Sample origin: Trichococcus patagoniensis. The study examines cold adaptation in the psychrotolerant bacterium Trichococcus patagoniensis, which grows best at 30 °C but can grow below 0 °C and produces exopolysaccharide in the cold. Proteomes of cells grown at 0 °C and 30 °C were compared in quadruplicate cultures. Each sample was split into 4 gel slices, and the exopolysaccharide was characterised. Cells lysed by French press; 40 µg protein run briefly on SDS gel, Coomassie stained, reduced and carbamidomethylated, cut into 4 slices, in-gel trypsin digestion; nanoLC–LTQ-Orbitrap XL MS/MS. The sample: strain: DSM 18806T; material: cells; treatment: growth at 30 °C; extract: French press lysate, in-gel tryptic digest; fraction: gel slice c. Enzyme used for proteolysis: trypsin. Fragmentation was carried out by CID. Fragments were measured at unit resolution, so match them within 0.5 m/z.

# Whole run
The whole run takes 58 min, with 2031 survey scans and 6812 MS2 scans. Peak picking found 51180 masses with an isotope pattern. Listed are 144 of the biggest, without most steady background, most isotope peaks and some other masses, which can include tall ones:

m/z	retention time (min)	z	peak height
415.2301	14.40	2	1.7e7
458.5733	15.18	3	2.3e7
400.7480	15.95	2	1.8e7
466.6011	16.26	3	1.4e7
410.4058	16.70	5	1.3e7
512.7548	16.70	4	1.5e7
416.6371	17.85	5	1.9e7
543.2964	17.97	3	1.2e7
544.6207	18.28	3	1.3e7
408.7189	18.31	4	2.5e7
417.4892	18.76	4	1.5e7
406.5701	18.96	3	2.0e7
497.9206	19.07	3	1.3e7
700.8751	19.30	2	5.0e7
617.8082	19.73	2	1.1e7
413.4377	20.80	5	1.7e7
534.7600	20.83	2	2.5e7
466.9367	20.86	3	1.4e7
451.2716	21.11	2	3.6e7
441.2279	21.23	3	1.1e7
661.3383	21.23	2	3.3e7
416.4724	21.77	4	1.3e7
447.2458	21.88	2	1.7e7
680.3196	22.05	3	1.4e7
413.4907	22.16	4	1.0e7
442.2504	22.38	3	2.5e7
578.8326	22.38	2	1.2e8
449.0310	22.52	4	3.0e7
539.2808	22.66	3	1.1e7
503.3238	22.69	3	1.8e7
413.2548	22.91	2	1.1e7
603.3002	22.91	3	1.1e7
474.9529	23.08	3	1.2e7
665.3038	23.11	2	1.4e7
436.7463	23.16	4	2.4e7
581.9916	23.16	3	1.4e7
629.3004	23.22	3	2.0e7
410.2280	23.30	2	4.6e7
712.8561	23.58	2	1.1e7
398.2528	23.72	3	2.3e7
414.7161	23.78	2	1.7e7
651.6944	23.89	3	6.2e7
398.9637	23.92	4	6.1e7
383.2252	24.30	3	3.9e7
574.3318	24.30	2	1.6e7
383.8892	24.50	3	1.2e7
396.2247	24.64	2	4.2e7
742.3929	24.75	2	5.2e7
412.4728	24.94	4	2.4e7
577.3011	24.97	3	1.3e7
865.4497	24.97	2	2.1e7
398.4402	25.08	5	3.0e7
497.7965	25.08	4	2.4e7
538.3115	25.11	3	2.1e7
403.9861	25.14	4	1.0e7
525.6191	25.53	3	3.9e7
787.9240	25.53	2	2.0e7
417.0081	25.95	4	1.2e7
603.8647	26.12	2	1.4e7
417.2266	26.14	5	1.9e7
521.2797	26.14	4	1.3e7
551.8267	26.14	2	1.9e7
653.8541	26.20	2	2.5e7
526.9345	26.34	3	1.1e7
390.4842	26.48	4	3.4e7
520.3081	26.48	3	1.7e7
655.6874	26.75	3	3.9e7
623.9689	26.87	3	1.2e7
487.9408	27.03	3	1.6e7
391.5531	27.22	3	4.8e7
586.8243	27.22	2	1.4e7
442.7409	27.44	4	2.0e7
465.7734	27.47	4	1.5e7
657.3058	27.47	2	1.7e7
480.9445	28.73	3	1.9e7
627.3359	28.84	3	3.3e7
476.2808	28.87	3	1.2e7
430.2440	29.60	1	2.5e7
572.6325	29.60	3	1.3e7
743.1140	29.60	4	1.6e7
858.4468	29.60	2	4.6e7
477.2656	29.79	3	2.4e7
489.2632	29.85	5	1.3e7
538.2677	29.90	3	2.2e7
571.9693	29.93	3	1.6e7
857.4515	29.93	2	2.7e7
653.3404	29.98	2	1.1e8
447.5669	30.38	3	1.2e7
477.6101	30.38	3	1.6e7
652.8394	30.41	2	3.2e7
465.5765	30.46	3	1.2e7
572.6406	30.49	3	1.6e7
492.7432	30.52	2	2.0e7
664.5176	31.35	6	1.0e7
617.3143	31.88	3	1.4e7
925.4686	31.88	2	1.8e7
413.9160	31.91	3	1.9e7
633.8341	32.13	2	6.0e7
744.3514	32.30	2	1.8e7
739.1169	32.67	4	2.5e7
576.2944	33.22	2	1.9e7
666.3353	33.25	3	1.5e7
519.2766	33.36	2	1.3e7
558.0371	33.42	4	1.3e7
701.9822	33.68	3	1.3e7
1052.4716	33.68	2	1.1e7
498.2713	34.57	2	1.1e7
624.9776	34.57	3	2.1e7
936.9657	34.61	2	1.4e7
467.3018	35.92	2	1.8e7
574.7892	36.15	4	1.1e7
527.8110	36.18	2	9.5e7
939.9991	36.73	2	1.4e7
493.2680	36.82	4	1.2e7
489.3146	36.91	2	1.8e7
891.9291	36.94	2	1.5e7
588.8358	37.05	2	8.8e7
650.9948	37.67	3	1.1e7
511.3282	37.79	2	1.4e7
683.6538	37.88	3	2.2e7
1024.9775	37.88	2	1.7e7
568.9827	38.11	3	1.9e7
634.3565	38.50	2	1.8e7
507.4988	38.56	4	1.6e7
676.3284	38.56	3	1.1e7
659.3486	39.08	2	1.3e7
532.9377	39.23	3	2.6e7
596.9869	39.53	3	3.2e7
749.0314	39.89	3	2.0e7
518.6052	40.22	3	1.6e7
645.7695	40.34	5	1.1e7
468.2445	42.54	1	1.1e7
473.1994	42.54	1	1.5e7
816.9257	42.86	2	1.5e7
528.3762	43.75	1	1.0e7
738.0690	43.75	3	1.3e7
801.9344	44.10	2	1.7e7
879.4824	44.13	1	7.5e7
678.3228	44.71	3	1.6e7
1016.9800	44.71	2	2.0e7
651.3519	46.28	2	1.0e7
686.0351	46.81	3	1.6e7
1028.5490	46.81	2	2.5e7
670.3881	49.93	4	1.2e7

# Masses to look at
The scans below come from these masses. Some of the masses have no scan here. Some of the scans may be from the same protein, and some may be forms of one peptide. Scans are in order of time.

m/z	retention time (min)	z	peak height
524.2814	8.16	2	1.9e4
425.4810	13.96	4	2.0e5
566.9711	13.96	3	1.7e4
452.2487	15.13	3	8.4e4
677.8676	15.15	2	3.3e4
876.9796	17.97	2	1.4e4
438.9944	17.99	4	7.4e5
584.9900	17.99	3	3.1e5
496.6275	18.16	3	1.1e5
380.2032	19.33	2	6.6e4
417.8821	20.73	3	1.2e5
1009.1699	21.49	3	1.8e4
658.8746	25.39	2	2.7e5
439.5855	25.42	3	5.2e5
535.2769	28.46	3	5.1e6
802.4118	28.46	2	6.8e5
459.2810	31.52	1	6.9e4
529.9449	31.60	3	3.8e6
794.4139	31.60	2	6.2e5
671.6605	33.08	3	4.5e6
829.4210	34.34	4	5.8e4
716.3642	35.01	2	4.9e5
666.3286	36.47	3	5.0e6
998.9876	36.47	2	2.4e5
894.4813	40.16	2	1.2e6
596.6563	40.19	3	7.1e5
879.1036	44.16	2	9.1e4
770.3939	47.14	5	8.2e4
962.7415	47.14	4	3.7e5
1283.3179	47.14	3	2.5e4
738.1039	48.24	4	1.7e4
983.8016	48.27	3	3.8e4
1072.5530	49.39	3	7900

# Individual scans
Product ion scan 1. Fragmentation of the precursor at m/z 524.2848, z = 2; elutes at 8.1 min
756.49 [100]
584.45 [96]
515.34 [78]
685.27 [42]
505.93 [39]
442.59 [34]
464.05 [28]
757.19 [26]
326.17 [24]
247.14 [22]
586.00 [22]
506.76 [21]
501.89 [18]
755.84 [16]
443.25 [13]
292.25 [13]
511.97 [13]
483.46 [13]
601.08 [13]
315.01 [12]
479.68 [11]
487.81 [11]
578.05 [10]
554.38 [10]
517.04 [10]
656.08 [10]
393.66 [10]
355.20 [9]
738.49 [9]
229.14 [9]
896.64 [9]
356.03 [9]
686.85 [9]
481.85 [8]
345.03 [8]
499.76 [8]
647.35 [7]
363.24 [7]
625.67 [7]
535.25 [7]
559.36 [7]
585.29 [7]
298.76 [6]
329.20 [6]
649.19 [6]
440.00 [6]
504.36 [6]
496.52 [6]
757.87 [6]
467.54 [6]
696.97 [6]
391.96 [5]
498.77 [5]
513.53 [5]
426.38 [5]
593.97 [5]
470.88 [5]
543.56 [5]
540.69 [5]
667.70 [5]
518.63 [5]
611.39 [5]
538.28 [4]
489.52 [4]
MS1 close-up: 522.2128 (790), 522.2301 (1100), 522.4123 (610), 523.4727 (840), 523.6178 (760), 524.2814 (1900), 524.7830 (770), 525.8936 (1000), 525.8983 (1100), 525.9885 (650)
Proposed peptide: YKATPGTGPR
Probability: 99%
From: 6-phosphogluconolactonase (C8U37_105129, A0A2T5IN36)
Assignments: 756.49: y8, 584.45: y6, 515.34: precursor-H2O²⁺, 685.27: y7, 442.59: y9²⁺, 292.25: b2, 738.49: y8-H2O, 363.24: b3, 585.29: y6 13C, 329.20: y3

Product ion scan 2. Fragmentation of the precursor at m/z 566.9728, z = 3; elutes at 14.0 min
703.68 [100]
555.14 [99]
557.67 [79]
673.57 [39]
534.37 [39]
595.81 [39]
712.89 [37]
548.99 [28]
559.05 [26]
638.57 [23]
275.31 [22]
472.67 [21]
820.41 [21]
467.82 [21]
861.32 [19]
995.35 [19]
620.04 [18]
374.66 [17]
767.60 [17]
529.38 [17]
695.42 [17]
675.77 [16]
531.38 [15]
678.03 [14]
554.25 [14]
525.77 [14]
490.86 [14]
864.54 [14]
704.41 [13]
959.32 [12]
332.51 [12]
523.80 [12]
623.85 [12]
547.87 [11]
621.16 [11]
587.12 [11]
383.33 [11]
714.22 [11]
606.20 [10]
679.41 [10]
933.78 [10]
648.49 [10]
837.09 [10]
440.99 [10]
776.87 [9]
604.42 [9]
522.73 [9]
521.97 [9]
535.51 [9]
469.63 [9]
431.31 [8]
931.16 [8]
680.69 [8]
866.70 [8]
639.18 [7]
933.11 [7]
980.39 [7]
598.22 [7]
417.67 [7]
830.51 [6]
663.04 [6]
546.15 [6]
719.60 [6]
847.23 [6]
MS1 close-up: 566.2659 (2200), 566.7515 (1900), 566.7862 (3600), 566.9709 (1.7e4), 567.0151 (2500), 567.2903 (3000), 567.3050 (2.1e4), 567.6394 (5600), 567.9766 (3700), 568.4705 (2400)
Proposed peptide: ESKGVHQITLDTDKK
Probability: 99%
From: 6-phosphogluconolactonase (C8U37_105129, A0A2T5IN36)
Assignments: 595.81: b11-H2O²⁺, 712.89: b13²⁺, 638.57: b6, 275.31: y2, 820.41: y7, 531.38: y9²⁺, 678.03: y12²⁺, 490.86: b9²⁺, 606.20: y5, 933.78: y8, 980.39: b9, 719.60: y6

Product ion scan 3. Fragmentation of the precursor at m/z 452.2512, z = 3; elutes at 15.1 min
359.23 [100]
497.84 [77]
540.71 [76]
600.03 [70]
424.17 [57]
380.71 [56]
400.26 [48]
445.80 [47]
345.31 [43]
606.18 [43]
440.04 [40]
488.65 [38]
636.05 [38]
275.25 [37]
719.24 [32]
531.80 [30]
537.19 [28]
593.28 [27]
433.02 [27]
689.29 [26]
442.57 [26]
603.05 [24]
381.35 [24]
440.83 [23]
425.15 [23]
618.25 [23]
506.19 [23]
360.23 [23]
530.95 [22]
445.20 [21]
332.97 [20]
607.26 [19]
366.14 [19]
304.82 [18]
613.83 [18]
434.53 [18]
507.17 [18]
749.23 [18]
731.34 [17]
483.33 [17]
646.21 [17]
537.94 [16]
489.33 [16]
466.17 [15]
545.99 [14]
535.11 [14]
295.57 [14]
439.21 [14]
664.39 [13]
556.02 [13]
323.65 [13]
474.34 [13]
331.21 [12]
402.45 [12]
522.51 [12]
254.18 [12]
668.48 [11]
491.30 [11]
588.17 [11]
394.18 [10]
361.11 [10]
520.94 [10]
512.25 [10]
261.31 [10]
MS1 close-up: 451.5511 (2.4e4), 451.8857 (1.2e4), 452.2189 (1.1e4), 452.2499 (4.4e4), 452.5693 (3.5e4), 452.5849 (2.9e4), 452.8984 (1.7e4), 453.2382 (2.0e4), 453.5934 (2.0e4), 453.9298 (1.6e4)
Relative to scan 2, this peptide measures about 344.16 Da lighter. Recurring here: that scan's y2, y5 and y6. Moved by the same mass, divided by the ion's charge: scan 2's b9 to 636.05 (b6 here), b13²⁺ to 540.71 (b10²⁺ here).
Proposed peptide: GVHQITLDTDKK
Probability: 99%
From: 6-phosphogluconolactonase (C8U37_105129, A0A2T5IN36)
Assignments: 540.71: b10²⁺, 600.03: y10²⁺, 400.26: y10³⁺, 606.18: y5, 636.05: b6, 275.25: y2, 719.24: y6, 607.26: y5 13C, 749.23: b7, 483.33: b9²⁺, 535.11: b5, 491.30: y4

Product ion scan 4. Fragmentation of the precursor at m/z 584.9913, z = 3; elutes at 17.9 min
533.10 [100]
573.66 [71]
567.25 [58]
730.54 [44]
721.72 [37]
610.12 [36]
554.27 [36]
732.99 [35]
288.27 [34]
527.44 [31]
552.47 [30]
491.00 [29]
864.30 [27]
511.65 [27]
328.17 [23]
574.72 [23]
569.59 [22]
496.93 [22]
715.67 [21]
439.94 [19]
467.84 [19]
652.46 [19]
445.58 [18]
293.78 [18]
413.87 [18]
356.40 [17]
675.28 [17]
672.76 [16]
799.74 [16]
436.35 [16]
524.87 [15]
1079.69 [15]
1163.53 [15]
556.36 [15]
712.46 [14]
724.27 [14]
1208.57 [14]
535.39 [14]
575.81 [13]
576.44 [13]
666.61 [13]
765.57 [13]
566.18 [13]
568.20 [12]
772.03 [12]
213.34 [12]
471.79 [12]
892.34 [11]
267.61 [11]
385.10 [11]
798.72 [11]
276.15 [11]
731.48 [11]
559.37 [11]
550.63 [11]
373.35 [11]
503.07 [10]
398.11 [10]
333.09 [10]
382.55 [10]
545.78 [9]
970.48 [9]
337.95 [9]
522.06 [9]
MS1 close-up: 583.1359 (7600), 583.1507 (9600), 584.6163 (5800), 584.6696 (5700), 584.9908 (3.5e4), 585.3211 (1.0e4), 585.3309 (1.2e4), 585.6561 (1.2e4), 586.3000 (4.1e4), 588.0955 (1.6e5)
Proposed peptide: GVHQITLDTDKKELR
Probability: 95%
From: 6-phosphogluconolactonase (C8U37_105129, A0A2T5IN36)
Assignments: 533.10: y13³⁺, 730.54: y12²⁺, 610.12: y10²⁺, 732.99: b13²⁺, 288.27: y2, 864.30: b8, 445.58: y7²⁺, 724.27: b13-H2O²⁺, 1208.57: b11, 666.61: y11²⁺, 566.18: y14³⁺, 798.72: y13²⁺, 559.37: y9²⁺, 373.35: y9³⁺, 503.07: y8²⁺

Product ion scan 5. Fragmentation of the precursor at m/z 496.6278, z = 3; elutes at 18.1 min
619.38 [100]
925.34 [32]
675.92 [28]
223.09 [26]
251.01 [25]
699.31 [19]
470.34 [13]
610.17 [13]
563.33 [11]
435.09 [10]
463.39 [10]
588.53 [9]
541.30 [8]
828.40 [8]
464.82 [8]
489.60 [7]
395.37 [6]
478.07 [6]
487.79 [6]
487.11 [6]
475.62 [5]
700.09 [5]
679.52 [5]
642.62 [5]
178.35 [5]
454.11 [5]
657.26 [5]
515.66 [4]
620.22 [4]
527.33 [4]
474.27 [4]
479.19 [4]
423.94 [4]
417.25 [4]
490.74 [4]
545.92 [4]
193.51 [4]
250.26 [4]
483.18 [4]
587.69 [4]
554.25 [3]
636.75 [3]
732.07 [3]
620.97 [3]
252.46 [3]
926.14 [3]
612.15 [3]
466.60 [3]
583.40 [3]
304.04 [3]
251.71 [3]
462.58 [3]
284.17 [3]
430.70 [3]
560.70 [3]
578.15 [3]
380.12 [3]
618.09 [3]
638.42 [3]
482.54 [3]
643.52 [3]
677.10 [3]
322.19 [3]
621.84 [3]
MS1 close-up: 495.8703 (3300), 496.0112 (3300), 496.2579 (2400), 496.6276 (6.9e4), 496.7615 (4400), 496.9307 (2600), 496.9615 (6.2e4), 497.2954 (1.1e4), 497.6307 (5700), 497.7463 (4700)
Proposed peptide: HIALKPEGTAPVVR
Probability: 99%
From: Histidine--tRNA ligase (hisS, A0A2T5IKC9)
Assignments: 619.38: y12²⁺, 925.34: y9, 675.92: y13²⁺, 223.09: a2, 251.01: b2, 699.31: y7, 470.34: y4, 563.33: b5, 435.09: b4, 463.39: y9²⁺, 541.30: y5, 828.40: y8, 527.33: y10²⁺, 417.25: b4-H2O, 926.14: y9 13C, 322.19: b3

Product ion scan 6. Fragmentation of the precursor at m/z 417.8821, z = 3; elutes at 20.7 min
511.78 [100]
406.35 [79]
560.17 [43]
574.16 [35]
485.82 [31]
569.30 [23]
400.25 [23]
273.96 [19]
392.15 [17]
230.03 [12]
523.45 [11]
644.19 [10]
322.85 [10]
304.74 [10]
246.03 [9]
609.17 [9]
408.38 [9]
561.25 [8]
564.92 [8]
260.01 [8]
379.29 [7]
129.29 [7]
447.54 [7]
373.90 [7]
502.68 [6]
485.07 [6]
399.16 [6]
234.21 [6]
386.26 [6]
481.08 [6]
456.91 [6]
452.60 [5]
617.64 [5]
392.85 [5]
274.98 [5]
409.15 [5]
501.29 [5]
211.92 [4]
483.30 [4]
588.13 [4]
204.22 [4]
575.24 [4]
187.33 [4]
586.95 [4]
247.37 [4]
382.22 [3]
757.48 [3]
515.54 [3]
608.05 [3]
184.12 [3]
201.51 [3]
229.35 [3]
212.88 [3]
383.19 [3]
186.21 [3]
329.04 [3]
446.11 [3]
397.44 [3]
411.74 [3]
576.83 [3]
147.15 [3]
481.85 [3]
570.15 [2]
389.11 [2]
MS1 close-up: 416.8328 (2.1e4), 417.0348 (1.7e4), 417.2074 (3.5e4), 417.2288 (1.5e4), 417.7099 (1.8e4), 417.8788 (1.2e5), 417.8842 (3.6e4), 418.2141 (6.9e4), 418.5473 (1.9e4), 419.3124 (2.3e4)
Proposed peptide: NDGAHLPELASK
Probability: 99%
From: Carbon starvation protein CstA (C8U37_12813, A0A2T5I9I1)
Assignments: 511.78: y10²⁺, 560.17: y11-H2O²⁺, 569.30: y11²⁺, 400.25: y4-H2O, 273.96: y5²⁺, 230.03: b2, 644.19: y6, 322.85: y6²⁺, 304.74: b6²⁺, 608.05: b6

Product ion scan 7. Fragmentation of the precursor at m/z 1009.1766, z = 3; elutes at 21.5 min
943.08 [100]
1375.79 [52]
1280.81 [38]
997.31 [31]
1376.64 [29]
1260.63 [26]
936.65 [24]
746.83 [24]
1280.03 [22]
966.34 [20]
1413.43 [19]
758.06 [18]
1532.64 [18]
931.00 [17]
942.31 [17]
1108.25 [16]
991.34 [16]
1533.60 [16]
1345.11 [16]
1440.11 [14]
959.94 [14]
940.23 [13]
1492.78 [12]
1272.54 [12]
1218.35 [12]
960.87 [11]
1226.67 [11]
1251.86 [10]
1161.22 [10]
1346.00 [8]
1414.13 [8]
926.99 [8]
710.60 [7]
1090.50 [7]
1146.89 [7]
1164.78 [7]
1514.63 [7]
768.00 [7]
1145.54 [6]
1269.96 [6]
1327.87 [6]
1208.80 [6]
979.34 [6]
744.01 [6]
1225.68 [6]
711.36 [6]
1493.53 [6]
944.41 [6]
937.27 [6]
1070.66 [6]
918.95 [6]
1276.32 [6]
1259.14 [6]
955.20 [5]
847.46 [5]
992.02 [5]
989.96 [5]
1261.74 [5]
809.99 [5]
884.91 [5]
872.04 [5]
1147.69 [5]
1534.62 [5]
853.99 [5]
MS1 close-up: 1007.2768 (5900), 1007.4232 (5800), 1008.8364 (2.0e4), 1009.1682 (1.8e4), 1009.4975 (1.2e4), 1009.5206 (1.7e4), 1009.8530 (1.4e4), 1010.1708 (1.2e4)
Proposed peptide: AQHEGSSIHENQTIPHLHYSALSPDKK with an M+1 precursor
Probability: 95%
From: 6-phosphogluconolactonase (C8U37_105129, A0A2T5IN36)
Assignments: 1375.79: b25²⁺, 1260.63: b23-H2O²⁺, 746.83: y13²⁺, 1280.03: y23²⁺, 1413.43: y25²⁺, 1532.64: b14, 1108.25: y19²⁺, 1533.60: b14 13C, 1345.11: y24²⁺, 1440.11: b26²⁺, 940.23: b17²⁺, 1492.78: y13, 1251.86: y22²⁺, 1090.50: b19²⁺, 1164.78: y20²⁺, 1514.63: b14-H2O, 1145.54: y10

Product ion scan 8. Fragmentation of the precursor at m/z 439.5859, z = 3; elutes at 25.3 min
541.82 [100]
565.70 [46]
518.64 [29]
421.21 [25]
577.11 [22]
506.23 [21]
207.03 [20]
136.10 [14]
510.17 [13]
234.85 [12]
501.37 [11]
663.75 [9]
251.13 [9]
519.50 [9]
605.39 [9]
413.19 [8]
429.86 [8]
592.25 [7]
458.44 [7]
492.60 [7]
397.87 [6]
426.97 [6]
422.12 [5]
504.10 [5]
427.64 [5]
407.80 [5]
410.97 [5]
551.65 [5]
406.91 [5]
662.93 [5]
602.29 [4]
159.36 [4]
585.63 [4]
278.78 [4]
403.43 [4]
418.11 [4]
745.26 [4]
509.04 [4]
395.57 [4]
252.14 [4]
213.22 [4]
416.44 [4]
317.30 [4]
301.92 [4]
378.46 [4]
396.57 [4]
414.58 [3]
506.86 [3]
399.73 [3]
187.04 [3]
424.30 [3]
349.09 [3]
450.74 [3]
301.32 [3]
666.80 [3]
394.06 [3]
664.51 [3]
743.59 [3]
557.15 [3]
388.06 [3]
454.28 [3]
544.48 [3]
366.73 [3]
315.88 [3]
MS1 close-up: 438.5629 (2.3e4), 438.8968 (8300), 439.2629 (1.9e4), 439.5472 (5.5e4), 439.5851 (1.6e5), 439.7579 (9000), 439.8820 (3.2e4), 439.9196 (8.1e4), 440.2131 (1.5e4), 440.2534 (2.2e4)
Proposed peptide: DAETGKLTLLQK
Probability: 99%
From: 6-phosphogluconolactonase (C8U37_105129, A0A2T5IN36)
Assignments: 565.70: y10²⁺, 577.11: b11-H2O²⁺, 501.37: y4, 251.13: y4²⁺, 413.19: y7-H2O²⁺, 187.04: b2

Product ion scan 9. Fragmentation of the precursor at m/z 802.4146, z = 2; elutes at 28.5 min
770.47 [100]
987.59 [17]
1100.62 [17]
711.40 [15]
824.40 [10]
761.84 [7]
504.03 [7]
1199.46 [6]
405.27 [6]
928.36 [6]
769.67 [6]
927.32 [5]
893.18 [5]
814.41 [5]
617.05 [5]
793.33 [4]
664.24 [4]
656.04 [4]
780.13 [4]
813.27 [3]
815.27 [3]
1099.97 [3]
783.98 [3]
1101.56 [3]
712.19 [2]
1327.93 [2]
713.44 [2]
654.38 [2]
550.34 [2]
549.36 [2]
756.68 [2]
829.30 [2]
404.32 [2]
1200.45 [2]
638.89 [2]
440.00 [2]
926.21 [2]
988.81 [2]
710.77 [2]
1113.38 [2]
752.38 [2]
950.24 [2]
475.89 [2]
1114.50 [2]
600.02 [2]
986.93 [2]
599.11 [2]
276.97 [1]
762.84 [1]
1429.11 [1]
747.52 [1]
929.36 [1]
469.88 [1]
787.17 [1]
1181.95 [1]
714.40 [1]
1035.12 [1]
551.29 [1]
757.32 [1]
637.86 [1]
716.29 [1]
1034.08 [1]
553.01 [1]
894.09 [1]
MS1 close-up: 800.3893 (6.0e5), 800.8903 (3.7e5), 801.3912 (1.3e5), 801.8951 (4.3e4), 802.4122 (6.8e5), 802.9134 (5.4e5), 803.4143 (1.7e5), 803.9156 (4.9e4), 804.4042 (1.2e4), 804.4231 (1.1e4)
Proposed peptide: M(ox)EQVLYLGSYTKR
Probability: 99%
From: 6-phosphogluconolactonase (C8U37_105129, A0A2T5IN36)
Assignments: 987.59: y8, 1100.62: y9, 711.40: y6, 824.40: y7, 504.03: b4, 1199.46: y10, 405.27: b3, 893.18: b7, 617.05: b5, 793.33: precursor-H2O²⁺, 664.24: y11²⁺, 780.13: b6, 1101.56: y9 13C, 654.38: y5, 549.36: y4-H2O, 894.09: b7 13C

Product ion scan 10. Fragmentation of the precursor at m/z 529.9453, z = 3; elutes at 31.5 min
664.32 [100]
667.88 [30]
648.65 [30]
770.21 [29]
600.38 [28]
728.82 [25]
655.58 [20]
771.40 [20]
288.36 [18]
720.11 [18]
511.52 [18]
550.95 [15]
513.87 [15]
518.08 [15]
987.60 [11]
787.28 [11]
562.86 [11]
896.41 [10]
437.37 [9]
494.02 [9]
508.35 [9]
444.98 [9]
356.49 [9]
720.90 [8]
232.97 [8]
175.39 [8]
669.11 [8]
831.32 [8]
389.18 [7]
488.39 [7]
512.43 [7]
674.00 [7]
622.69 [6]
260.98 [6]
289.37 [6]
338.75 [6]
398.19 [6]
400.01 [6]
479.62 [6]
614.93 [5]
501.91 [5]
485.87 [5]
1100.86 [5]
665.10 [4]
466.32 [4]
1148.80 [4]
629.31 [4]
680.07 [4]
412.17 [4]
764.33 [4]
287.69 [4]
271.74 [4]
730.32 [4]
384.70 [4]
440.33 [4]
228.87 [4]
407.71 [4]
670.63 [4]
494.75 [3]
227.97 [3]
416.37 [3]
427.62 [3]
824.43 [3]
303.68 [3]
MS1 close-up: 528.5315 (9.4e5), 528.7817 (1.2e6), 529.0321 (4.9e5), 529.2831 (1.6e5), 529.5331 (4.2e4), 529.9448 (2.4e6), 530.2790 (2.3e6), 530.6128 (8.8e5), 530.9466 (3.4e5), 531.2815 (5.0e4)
Relative to scan 9, this peptide measures about 16.00 Da lighter. Recurring here: that scan's y7, y8 and y11²⁺. Shifted by that mass: scan 9's b3 to 389.18, b4 to 488.39, b6 to 764.33.
Proposed peptide: MEQVLYLGSYTKR
Probability: 99%
From: 6-phosphogluconolactonase (C8U37_105129, A0A2T5IN36)
Assignments: 664.32: y11²⁺, 600.38: y10²⁺, 728.82: y12²⁺, 655.58: y11-H2O²⁺, 720.11: y12-H2O²⁺, 511.52: b9²⁺, 550.95: y9²⁺, 987.60: y8, 356.49: y6²⁺, 232.97: a2, 389.18: b3, 488.39: b4, 260.98: b2, 764.33: b6, 824.43: y7

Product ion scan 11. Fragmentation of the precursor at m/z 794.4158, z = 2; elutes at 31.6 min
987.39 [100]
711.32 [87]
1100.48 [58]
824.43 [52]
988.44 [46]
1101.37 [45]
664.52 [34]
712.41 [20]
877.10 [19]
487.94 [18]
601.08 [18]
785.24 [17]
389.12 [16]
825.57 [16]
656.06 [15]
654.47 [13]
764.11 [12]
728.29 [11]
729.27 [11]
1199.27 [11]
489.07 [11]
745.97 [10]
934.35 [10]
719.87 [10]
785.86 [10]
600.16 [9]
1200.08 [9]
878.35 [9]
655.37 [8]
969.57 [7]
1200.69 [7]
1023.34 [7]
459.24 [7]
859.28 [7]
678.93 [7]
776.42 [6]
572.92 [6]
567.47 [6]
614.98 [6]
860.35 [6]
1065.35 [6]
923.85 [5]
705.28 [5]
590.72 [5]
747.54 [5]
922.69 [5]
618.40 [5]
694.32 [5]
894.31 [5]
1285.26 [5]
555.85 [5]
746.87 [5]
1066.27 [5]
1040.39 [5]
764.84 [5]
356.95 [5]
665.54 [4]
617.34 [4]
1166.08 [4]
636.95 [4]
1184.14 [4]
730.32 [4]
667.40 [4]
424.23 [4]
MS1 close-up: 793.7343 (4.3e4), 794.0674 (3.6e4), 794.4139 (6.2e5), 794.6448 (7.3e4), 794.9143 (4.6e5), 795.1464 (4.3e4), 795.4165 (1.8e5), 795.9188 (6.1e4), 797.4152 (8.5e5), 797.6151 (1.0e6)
Same neutral mass as scan 10, at another charge and at about the same time. Shared peaks include that scan's b3, b4, b6, y7, y8, y10²⁺ and y11²⁺.
Proposed peptide: MEQVLYLGSYTKR
Probability: 99%
From: 6-phosphogluconolactonase (C8U37_105129, A0A2T5IN36)
Assignments: 987.39: y8, 711.32: y6, 1100.48: y9, 824.43: y7, 988.44: y8 13C, 1101.37: y9 13C, 664.52: y11²⁺, 712.41: y6 13C, 877.10: b7, 487.94: b4, 601.08: b5, 785.24: precursor-H2O²⁺, 389.12: b3, 825.57: y7 13C, 654.47: y5, 764.11: b6, 934.35: b8, 719.87: y12-H2O²⁺, 600.16: y10²⁺, 859.28: b7-H2O, 694.32: y6-NH3

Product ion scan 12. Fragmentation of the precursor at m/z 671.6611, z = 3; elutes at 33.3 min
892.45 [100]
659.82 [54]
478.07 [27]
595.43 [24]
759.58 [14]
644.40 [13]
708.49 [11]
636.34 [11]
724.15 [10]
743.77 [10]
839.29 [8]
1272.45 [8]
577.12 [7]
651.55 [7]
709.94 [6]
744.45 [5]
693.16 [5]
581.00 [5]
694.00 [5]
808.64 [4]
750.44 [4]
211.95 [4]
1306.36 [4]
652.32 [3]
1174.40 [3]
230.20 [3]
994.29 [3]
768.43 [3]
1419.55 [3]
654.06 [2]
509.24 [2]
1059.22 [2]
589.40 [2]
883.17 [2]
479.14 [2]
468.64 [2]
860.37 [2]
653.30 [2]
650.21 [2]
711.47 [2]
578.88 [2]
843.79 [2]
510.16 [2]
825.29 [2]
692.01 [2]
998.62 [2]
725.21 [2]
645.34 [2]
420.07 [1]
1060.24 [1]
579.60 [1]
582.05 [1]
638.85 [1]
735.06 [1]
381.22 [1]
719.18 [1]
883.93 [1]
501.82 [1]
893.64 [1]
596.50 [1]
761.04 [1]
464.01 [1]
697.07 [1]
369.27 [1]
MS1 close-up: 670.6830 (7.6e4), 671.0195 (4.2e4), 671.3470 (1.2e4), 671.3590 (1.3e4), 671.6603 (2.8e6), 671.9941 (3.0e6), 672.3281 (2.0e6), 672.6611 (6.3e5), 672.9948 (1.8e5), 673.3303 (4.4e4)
Proposed peptide: QTPAEALKDGYDFVPM(ox)SK
Probability: 99%
From: Carbon starvation protein CstA (C8U37_12813, A0A2T5I9I1)
Assignments: 892.45: y16²⁺, 478.07: y4, 595.43: y16³⁺, 759.58: b14-H2O²⁺ or b14-NH3²⁺, 708.49: y12²⁺, 636.34: b12-H2O²⁺, 724.15: y6, 743.77: y13²⁺, 839.29: y7 or b8, 1272.45: b12-NH3, 577.12: y5, 651.55: y11²⁺, 693.16: b7-H2O, 211.95: b2-H2O, 994.29: b10-NH3, 768.43: b14²⁺, 1419.55: b13-NH3, 1059.22: y9, 479.14: y4 13C, 725.21: y6 13C, 1060.24: y9 13C

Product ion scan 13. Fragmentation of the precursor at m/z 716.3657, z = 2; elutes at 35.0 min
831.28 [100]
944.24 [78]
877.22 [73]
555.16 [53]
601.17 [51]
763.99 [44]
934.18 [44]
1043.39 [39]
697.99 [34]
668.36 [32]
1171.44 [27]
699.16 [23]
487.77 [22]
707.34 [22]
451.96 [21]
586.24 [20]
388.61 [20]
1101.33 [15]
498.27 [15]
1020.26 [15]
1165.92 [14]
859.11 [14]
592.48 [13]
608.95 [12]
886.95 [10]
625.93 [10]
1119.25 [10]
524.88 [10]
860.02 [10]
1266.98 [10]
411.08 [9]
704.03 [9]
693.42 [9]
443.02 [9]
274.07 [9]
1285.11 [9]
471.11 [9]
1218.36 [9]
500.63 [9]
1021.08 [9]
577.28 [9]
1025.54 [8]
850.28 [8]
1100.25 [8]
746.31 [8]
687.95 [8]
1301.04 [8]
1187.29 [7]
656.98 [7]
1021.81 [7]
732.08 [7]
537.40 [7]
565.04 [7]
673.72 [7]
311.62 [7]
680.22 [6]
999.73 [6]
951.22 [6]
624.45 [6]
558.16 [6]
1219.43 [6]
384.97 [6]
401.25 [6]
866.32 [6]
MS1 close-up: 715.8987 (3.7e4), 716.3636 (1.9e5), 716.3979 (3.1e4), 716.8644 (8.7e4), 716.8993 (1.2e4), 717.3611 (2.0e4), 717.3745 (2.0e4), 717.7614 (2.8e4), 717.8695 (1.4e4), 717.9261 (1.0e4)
Against scan 10, this peptide measures about 156.10 Da lighter. Shared peaks include scan 10's b6. Shifted by that mass, divided by the ion's charge: scan 10's y7 to 668.36 (y6 here), y8 to 831.28 (y7 here), y11²⁺ to 586.24 (y10²⁺ here).
Proposed peptide: MEQVLYLGSYTK
Probability: 99%
From: 6-phosphogluconolactonase (C8U37_105129, A0A2T5IN36)
Assignments: 831.28: y7, 944.24: y8, 877.22: b7, 555.16: y5, 601.17: b5, 763.99: b6, 934.18: b8, 1043.39: y9, 668.36: y6, 1171.44: y10, 707.34: precursor-H2O²⁺, 586.24: y10²⁺, 498.27: y4, 411.08: y3, 471.11: b4-NH3, 746.31: b6-H2O

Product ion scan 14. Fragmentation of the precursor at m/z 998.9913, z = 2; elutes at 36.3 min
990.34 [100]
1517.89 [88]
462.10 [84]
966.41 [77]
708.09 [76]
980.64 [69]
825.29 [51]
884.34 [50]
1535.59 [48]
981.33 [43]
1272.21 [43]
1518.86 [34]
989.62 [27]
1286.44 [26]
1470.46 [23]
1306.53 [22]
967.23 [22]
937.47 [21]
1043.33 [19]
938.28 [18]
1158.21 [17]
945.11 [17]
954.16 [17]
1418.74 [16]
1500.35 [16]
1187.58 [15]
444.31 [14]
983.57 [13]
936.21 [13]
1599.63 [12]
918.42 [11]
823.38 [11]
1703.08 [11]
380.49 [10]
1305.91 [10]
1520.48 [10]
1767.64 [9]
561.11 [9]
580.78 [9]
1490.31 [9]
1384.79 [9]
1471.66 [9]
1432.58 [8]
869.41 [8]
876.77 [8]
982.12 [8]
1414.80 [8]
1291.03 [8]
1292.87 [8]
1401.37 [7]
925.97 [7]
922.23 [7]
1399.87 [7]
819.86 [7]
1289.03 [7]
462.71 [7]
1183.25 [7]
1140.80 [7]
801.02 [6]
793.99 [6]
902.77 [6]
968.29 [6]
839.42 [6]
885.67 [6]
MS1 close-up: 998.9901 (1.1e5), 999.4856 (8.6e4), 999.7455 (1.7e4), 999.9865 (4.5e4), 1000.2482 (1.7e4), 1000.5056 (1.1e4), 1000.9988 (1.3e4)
Compared with scan 12, the neutral mass is about 15.99 Da lighter. Shifted by that mass, divided by the ion's charge: that scan's y4 to 462.10, y5 to 561.11, y6 to 708.09, y9 to 1043.33, y16²⁺ to 884.34.
Proposed peptide: QTPAEALKDGYDFVPMSK
Probability: 99%
From: Carbon starvation protein CstA (C8U37_12813, A0A2T5I9I1)
Assignments: 462.10: y4, 708.09: y6, 884.34: y16²⁺, 1535.59: b14, 989.62: precursor-H2O²⁺, 1286.44: y11, 1470.46: y13, 1043.33: y9, 1158.21: y10, 954.16: b9, 936.21: b9-H2O, 1599.63: y14, 823.38: y7, 1767.64: y16, 561.11: y5, 1471.66: y13 13C, 839.42: b8

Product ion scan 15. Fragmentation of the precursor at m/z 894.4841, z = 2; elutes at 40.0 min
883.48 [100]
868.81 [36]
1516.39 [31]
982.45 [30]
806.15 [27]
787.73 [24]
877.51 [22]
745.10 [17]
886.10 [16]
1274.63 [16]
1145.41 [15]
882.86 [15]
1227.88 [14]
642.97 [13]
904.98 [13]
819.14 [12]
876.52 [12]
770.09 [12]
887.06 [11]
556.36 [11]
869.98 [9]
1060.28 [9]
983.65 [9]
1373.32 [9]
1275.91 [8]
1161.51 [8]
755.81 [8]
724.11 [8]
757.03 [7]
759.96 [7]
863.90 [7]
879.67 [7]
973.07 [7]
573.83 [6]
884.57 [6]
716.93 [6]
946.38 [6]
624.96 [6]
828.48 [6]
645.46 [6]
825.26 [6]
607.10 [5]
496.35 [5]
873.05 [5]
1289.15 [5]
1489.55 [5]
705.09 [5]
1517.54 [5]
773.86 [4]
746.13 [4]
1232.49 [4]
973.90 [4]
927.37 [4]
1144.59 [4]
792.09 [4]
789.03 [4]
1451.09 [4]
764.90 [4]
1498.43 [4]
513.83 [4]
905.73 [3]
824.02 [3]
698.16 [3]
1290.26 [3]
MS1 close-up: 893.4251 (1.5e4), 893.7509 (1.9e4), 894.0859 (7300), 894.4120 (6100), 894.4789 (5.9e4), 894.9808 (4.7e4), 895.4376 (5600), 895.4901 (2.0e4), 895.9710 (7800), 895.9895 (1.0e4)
Proposed peptide: TLSLVEYVPTEGNIPR
Probability: 99%
From: 6-phosphogluconolactonase (C8U37_105129, A0A2T5IN36)
Assignments: 883.48: y8, 1516.39: b14, 982.45: y9, 806.15: b7, 787.73: y14²⁺, 1274.63: y11, 1145.41: y10, 642.97: b6, 556.36: y5, 1373.32: y12, 884.57: y8 13C, 1517.54: b14 13C, 1232.49: b11

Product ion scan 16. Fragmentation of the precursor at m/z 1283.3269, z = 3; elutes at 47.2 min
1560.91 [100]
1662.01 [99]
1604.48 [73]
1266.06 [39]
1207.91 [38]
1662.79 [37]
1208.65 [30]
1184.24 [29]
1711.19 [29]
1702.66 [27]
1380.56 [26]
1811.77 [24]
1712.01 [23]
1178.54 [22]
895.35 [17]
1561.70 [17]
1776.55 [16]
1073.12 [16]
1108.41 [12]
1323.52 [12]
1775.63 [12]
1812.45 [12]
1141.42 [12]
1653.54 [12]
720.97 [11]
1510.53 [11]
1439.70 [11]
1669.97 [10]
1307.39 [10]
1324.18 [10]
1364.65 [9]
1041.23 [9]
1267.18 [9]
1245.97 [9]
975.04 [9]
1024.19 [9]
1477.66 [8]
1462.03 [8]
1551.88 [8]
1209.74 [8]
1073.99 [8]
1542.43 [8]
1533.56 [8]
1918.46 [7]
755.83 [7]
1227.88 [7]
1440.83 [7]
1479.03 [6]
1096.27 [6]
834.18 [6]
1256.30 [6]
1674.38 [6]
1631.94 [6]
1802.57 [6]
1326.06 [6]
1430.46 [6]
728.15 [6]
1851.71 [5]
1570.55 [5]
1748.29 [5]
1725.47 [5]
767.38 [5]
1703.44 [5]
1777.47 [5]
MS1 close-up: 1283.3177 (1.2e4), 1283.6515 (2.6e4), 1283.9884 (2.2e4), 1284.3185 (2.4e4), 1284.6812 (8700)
Proposed peptide: LIAEVDSPTYLDLSADKETLYAISKTDEGGGITSFK
Probability: 99%
From: 6-phosphogluconolactonase (C8U37_105129, A0A2T5IN36)
Assignments: 1560.91: y29²⁺, 1662.01: y31²⁺, 1604.48: y30²⁺, 1266.06: y24²⁺, 1207.91: y34³⁺, 1711.19: y32²⁺, 1380.56: y26²⁺, 1811.77: y34²⁺, 895.35: y9, 1073.12: y20²⁺, 1108.41: y31³⁺, 1323.52: y25²⁺, 1141.42: y32³⁺, 1510.53: y15, 1439.70: y14, 1041.23: y29³⁺ or b29-H2O³⁺, 1245.97: y35³⁺, 975.04: y27³⁺, 1477.66: b27²⁺, 1462.03: y27²⁺, 1551.88: y29-H2O²⁺, 755.83: y15²⁺, 1440.83: y14 13C, 1802.57: y34-H2O²⁺, 1851.71: b35²⁺, 1570.55: b29²⁺, 1725.47: b33-H2O²⁺

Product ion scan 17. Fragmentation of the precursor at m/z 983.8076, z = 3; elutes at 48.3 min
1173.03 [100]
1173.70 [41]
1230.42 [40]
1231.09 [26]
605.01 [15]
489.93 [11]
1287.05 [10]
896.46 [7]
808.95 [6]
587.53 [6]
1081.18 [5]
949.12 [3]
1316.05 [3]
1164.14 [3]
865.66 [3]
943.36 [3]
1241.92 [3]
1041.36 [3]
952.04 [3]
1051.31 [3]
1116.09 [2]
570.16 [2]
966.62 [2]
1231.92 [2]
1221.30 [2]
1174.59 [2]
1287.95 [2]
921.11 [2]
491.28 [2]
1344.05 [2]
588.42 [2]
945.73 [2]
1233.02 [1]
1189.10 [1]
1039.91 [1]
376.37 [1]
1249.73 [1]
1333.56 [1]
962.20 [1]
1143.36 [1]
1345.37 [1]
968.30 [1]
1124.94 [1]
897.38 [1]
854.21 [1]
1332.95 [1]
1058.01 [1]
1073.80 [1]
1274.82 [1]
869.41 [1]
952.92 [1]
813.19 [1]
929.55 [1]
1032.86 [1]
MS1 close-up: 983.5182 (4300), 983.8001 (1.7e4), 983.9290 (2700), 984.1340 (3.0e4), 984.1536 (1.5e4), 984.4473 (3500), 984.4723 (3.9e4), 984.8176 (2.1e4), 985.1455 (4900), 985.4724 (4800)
Proposed peptide: DFNLDPSGQFVIAAHQDSDNLTLFER
Probability: 90%
From: 6-phosphogluconolactonase (C8U37_105129, A0A2T5IN36)
Assignments: 1173.03: y21²⁺, 1230.42: y22²⁺, 489.93: b4, 1287.05: y23²⁺, 808.95: y14²⁺, 1081.18: y19²⁺, 1164.14: y21-H2O²⁺, 865.66: y15²⁺

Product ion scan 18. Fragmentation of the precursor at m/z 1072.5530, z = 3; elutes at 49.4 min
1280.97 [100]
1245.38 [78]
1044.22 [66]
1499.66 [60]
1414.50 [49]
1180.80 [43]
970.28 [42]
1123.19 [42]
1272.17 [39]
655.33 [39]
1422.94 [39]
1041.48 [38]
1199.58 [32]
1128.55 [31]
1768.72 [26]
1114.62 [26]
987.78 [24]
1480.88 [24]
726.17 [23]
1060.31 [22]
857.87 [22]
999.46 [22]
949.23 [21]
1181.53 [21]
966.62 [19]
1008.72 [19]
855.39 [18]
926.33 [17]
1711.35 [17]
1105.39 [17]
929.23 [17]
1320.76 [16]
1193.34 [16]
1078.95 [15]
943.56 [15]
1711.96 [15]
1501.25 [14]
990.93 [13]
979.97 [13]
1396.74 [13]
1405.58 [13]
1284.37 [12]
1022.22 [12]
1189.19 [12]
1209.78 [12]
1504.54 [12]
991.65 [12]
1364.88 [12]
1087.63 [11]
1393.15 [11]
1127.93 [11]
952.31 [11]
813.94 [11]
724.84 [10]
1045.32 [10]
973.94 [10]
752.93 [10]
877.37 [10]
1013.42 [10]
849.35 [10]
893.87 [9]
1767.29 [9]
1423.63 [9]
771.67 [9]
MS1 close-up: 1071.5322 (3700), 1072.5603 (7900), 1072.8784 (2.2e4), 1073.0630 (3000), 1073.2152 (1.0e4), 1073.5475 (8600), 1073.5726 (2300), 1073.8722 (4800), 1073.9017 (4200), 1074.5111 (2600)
Proposed peptide: AALDPESELLN(-nh3)DHLPIGTFASADEAPAVAVAK
Probability: 60%
Also possible: something unlisted 40%
From: Carbon starvation protein CstA (C8U37_12813, A0A2T5I9I1), if the peptide is right
Assignments: 1280.97: b25²⁺, 1245.38: b24²⁺, 1044.22: b20²⁺, 1499.66: b30²⁺, 1414.50: b28²⁺, 1180.80: b23²⁺, 970.28: y10, 1123.19: b22²⁺, 1272.17: b25-H2O²⁺, 655.33: y7, 1422.94: y28²⁺, 1041.48: y11, 1199.58: y13, 1128.55: y12, 1768.72: b17, 1114.62: b22-H2O²⁺, 1480.88: y29²⁺, 857.87: y18²⁺, 949.23: y28³⁺, 855.39: y9, 926.33: b9, 1320.76: b26-H2O²⁺, 1078.95: b21-H2O²⁺, 1405.58: b28-H2O²⁺, 1504.54: y16, 973.94: y20-H2O²⁺, 752.93: y16²⁺

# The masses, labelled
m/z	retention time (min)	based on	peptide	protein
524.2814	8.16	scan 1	YKATPGTGPR	6-phosphogluconolactonase (A0A2T5IN36)
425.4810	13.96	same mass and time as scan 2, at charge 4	ESKGVHQITLDTDKK	6-phosphogluconolactonase (A0A2T5IN36)
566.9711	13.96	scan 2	ESKGVHQITLDTDKK	6-phosphogluconolactonase (A0A2T5IN36)
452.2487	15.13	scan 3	GVHQITLDTDKK	6-phosphogluconolactonase (A0A2T5IN36)
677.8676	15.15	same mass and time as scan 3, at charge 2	GVHQITLDTDKK	6-phosphogluconolactonase (A0A2T5IN36)
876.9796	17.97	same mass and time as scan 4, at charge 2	GVHQITLDTDKKELR	6-phosphogluconolactonase (A0A2T5IN36)
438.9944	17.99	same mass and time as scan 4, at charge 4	GVHQITLDTDKKELR	6-phosphogluconolactonase (A0A2T5IN36)
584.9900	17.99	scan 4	GVHQITLDTDKKELR	6-phosphogluconolactonase (A0A2T5IN36)
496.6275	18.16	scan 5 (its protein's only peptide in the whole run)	HIALKPEGTAPVVR	hisS (rests on one peptide)
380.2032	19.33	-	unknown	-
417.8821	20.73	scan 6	NDGAHLPELASK	Carbon starvation protein CstA (A0A2T5I9I1)
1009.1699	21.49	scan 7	AQHEGSSIHENQTIPHLHYSALSPDKK with an M+1 precursor	6-phosphogluconolactonase (A0A2T5IN36)
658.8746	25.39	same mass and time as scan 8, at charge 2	DAETGKLTLLQK	6-phosphogluconolactonase (A0A2T5IN36)
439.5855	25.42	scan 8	DAETGKLTLLQK	6-phosphogluconolactonase (A0A2T5IN36)
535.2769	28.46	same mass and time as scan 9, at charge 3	M(ox)EQVLYLGSYTKR	6-phosphogluconolactonase (A0A2T5IN36)
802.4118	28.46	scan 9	M(ox)EQVLYLGSYTKR	6-phosphogluconolactonase (A0A2T5IN36)
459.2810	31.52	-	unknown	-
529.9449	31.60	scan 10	MEQVLYLGSYTKR	6-phosphogluconolactonase (A0A2T5IN36)
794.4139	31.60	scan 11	MEQVLYLGSYTKR	6-phosphogluconolactonase (A0A2T5IN36)
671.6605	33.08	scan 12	QTPAEALKDGYDFVPM(ox)SK	Carbon starvation protein CstA (A0A2T5I9I1)
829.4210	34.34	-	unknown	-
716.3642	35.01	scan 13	MEQVLYLGSYTK	6-phosphogluconolactonase (A0A2T5IN36)
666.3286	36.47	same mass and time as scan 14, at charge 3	QTPAEALKDGYDFVPMSK	Carbon starvation protein CstA (A0A2T5I9I1)
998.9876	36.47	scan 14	QTPAEALKDGYDFVPMSK	Carbon starvation protein CstA (A0A2T5I9I1)
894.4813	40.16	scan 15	TLSLVEYVPTEGNIPR	6-phosphogluconolactonase (A0A2T5IN36)
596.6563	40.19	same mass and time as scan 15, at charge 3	TLSLVEYVPTEGNIPR	6-phosphogluconolactonase (A0A2T5IN36)
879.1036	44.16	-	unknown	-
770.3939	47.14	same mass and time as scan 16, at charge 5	LIAEVDSPTYLDLSADKETLYAISKTDEGGGITSFK	6-phosphogluconolactonase (A0A2T5IN36)
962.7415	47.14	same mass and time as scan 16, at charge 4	LIAEVDSPTYLDLSADKETLYAISKTDEGGGITSFK	6-phosphogluconolactonase (A0A2T5IN36)
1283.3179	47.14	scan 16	LIAEVDSPTYLDLSADKETLYAISKTDEGGGITSFK	6-phosphogluconolactonase (A0A2T5IN36)
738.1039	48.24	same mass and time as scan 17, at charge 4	DFNLDPSGQFVIAAHQDSDNLTLFER	6-phosphogluconolactonase (A0A2T5IN36)
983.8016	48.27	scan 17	DFNLDPSGQFVIAAHQDSDNLTLFER	6-phosphogluconolactonase (A0A2T5IN36)
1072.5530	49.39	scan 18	AALDPESELLN(-nh3)DHLPIGTFASADEAPAVAVAK (uncertain)	Carbon starvation protein CstA (A0A2T5I9I1), if the peptide is right

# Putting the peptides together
- Scans 1, 2, 3, 4, 7, 8, 9, 10, 11, 13, 15, 16 and 17: 11 peptides of 6-phosphogluconolactonase (C8U37_105129, A0A2T5IN36). These scans cover residues 1-31, 35-70, 129-155, 184-193 and 278-331 of its 343 residues.
- Scans 6, 12 and 14: 2 peptides of Carbon starvation protein CstA (C8U37_12813, A0A2T5I9I1). These scans cover residues 33-50 and 106-117 of its 501 residues. Scan 18 may belong here too.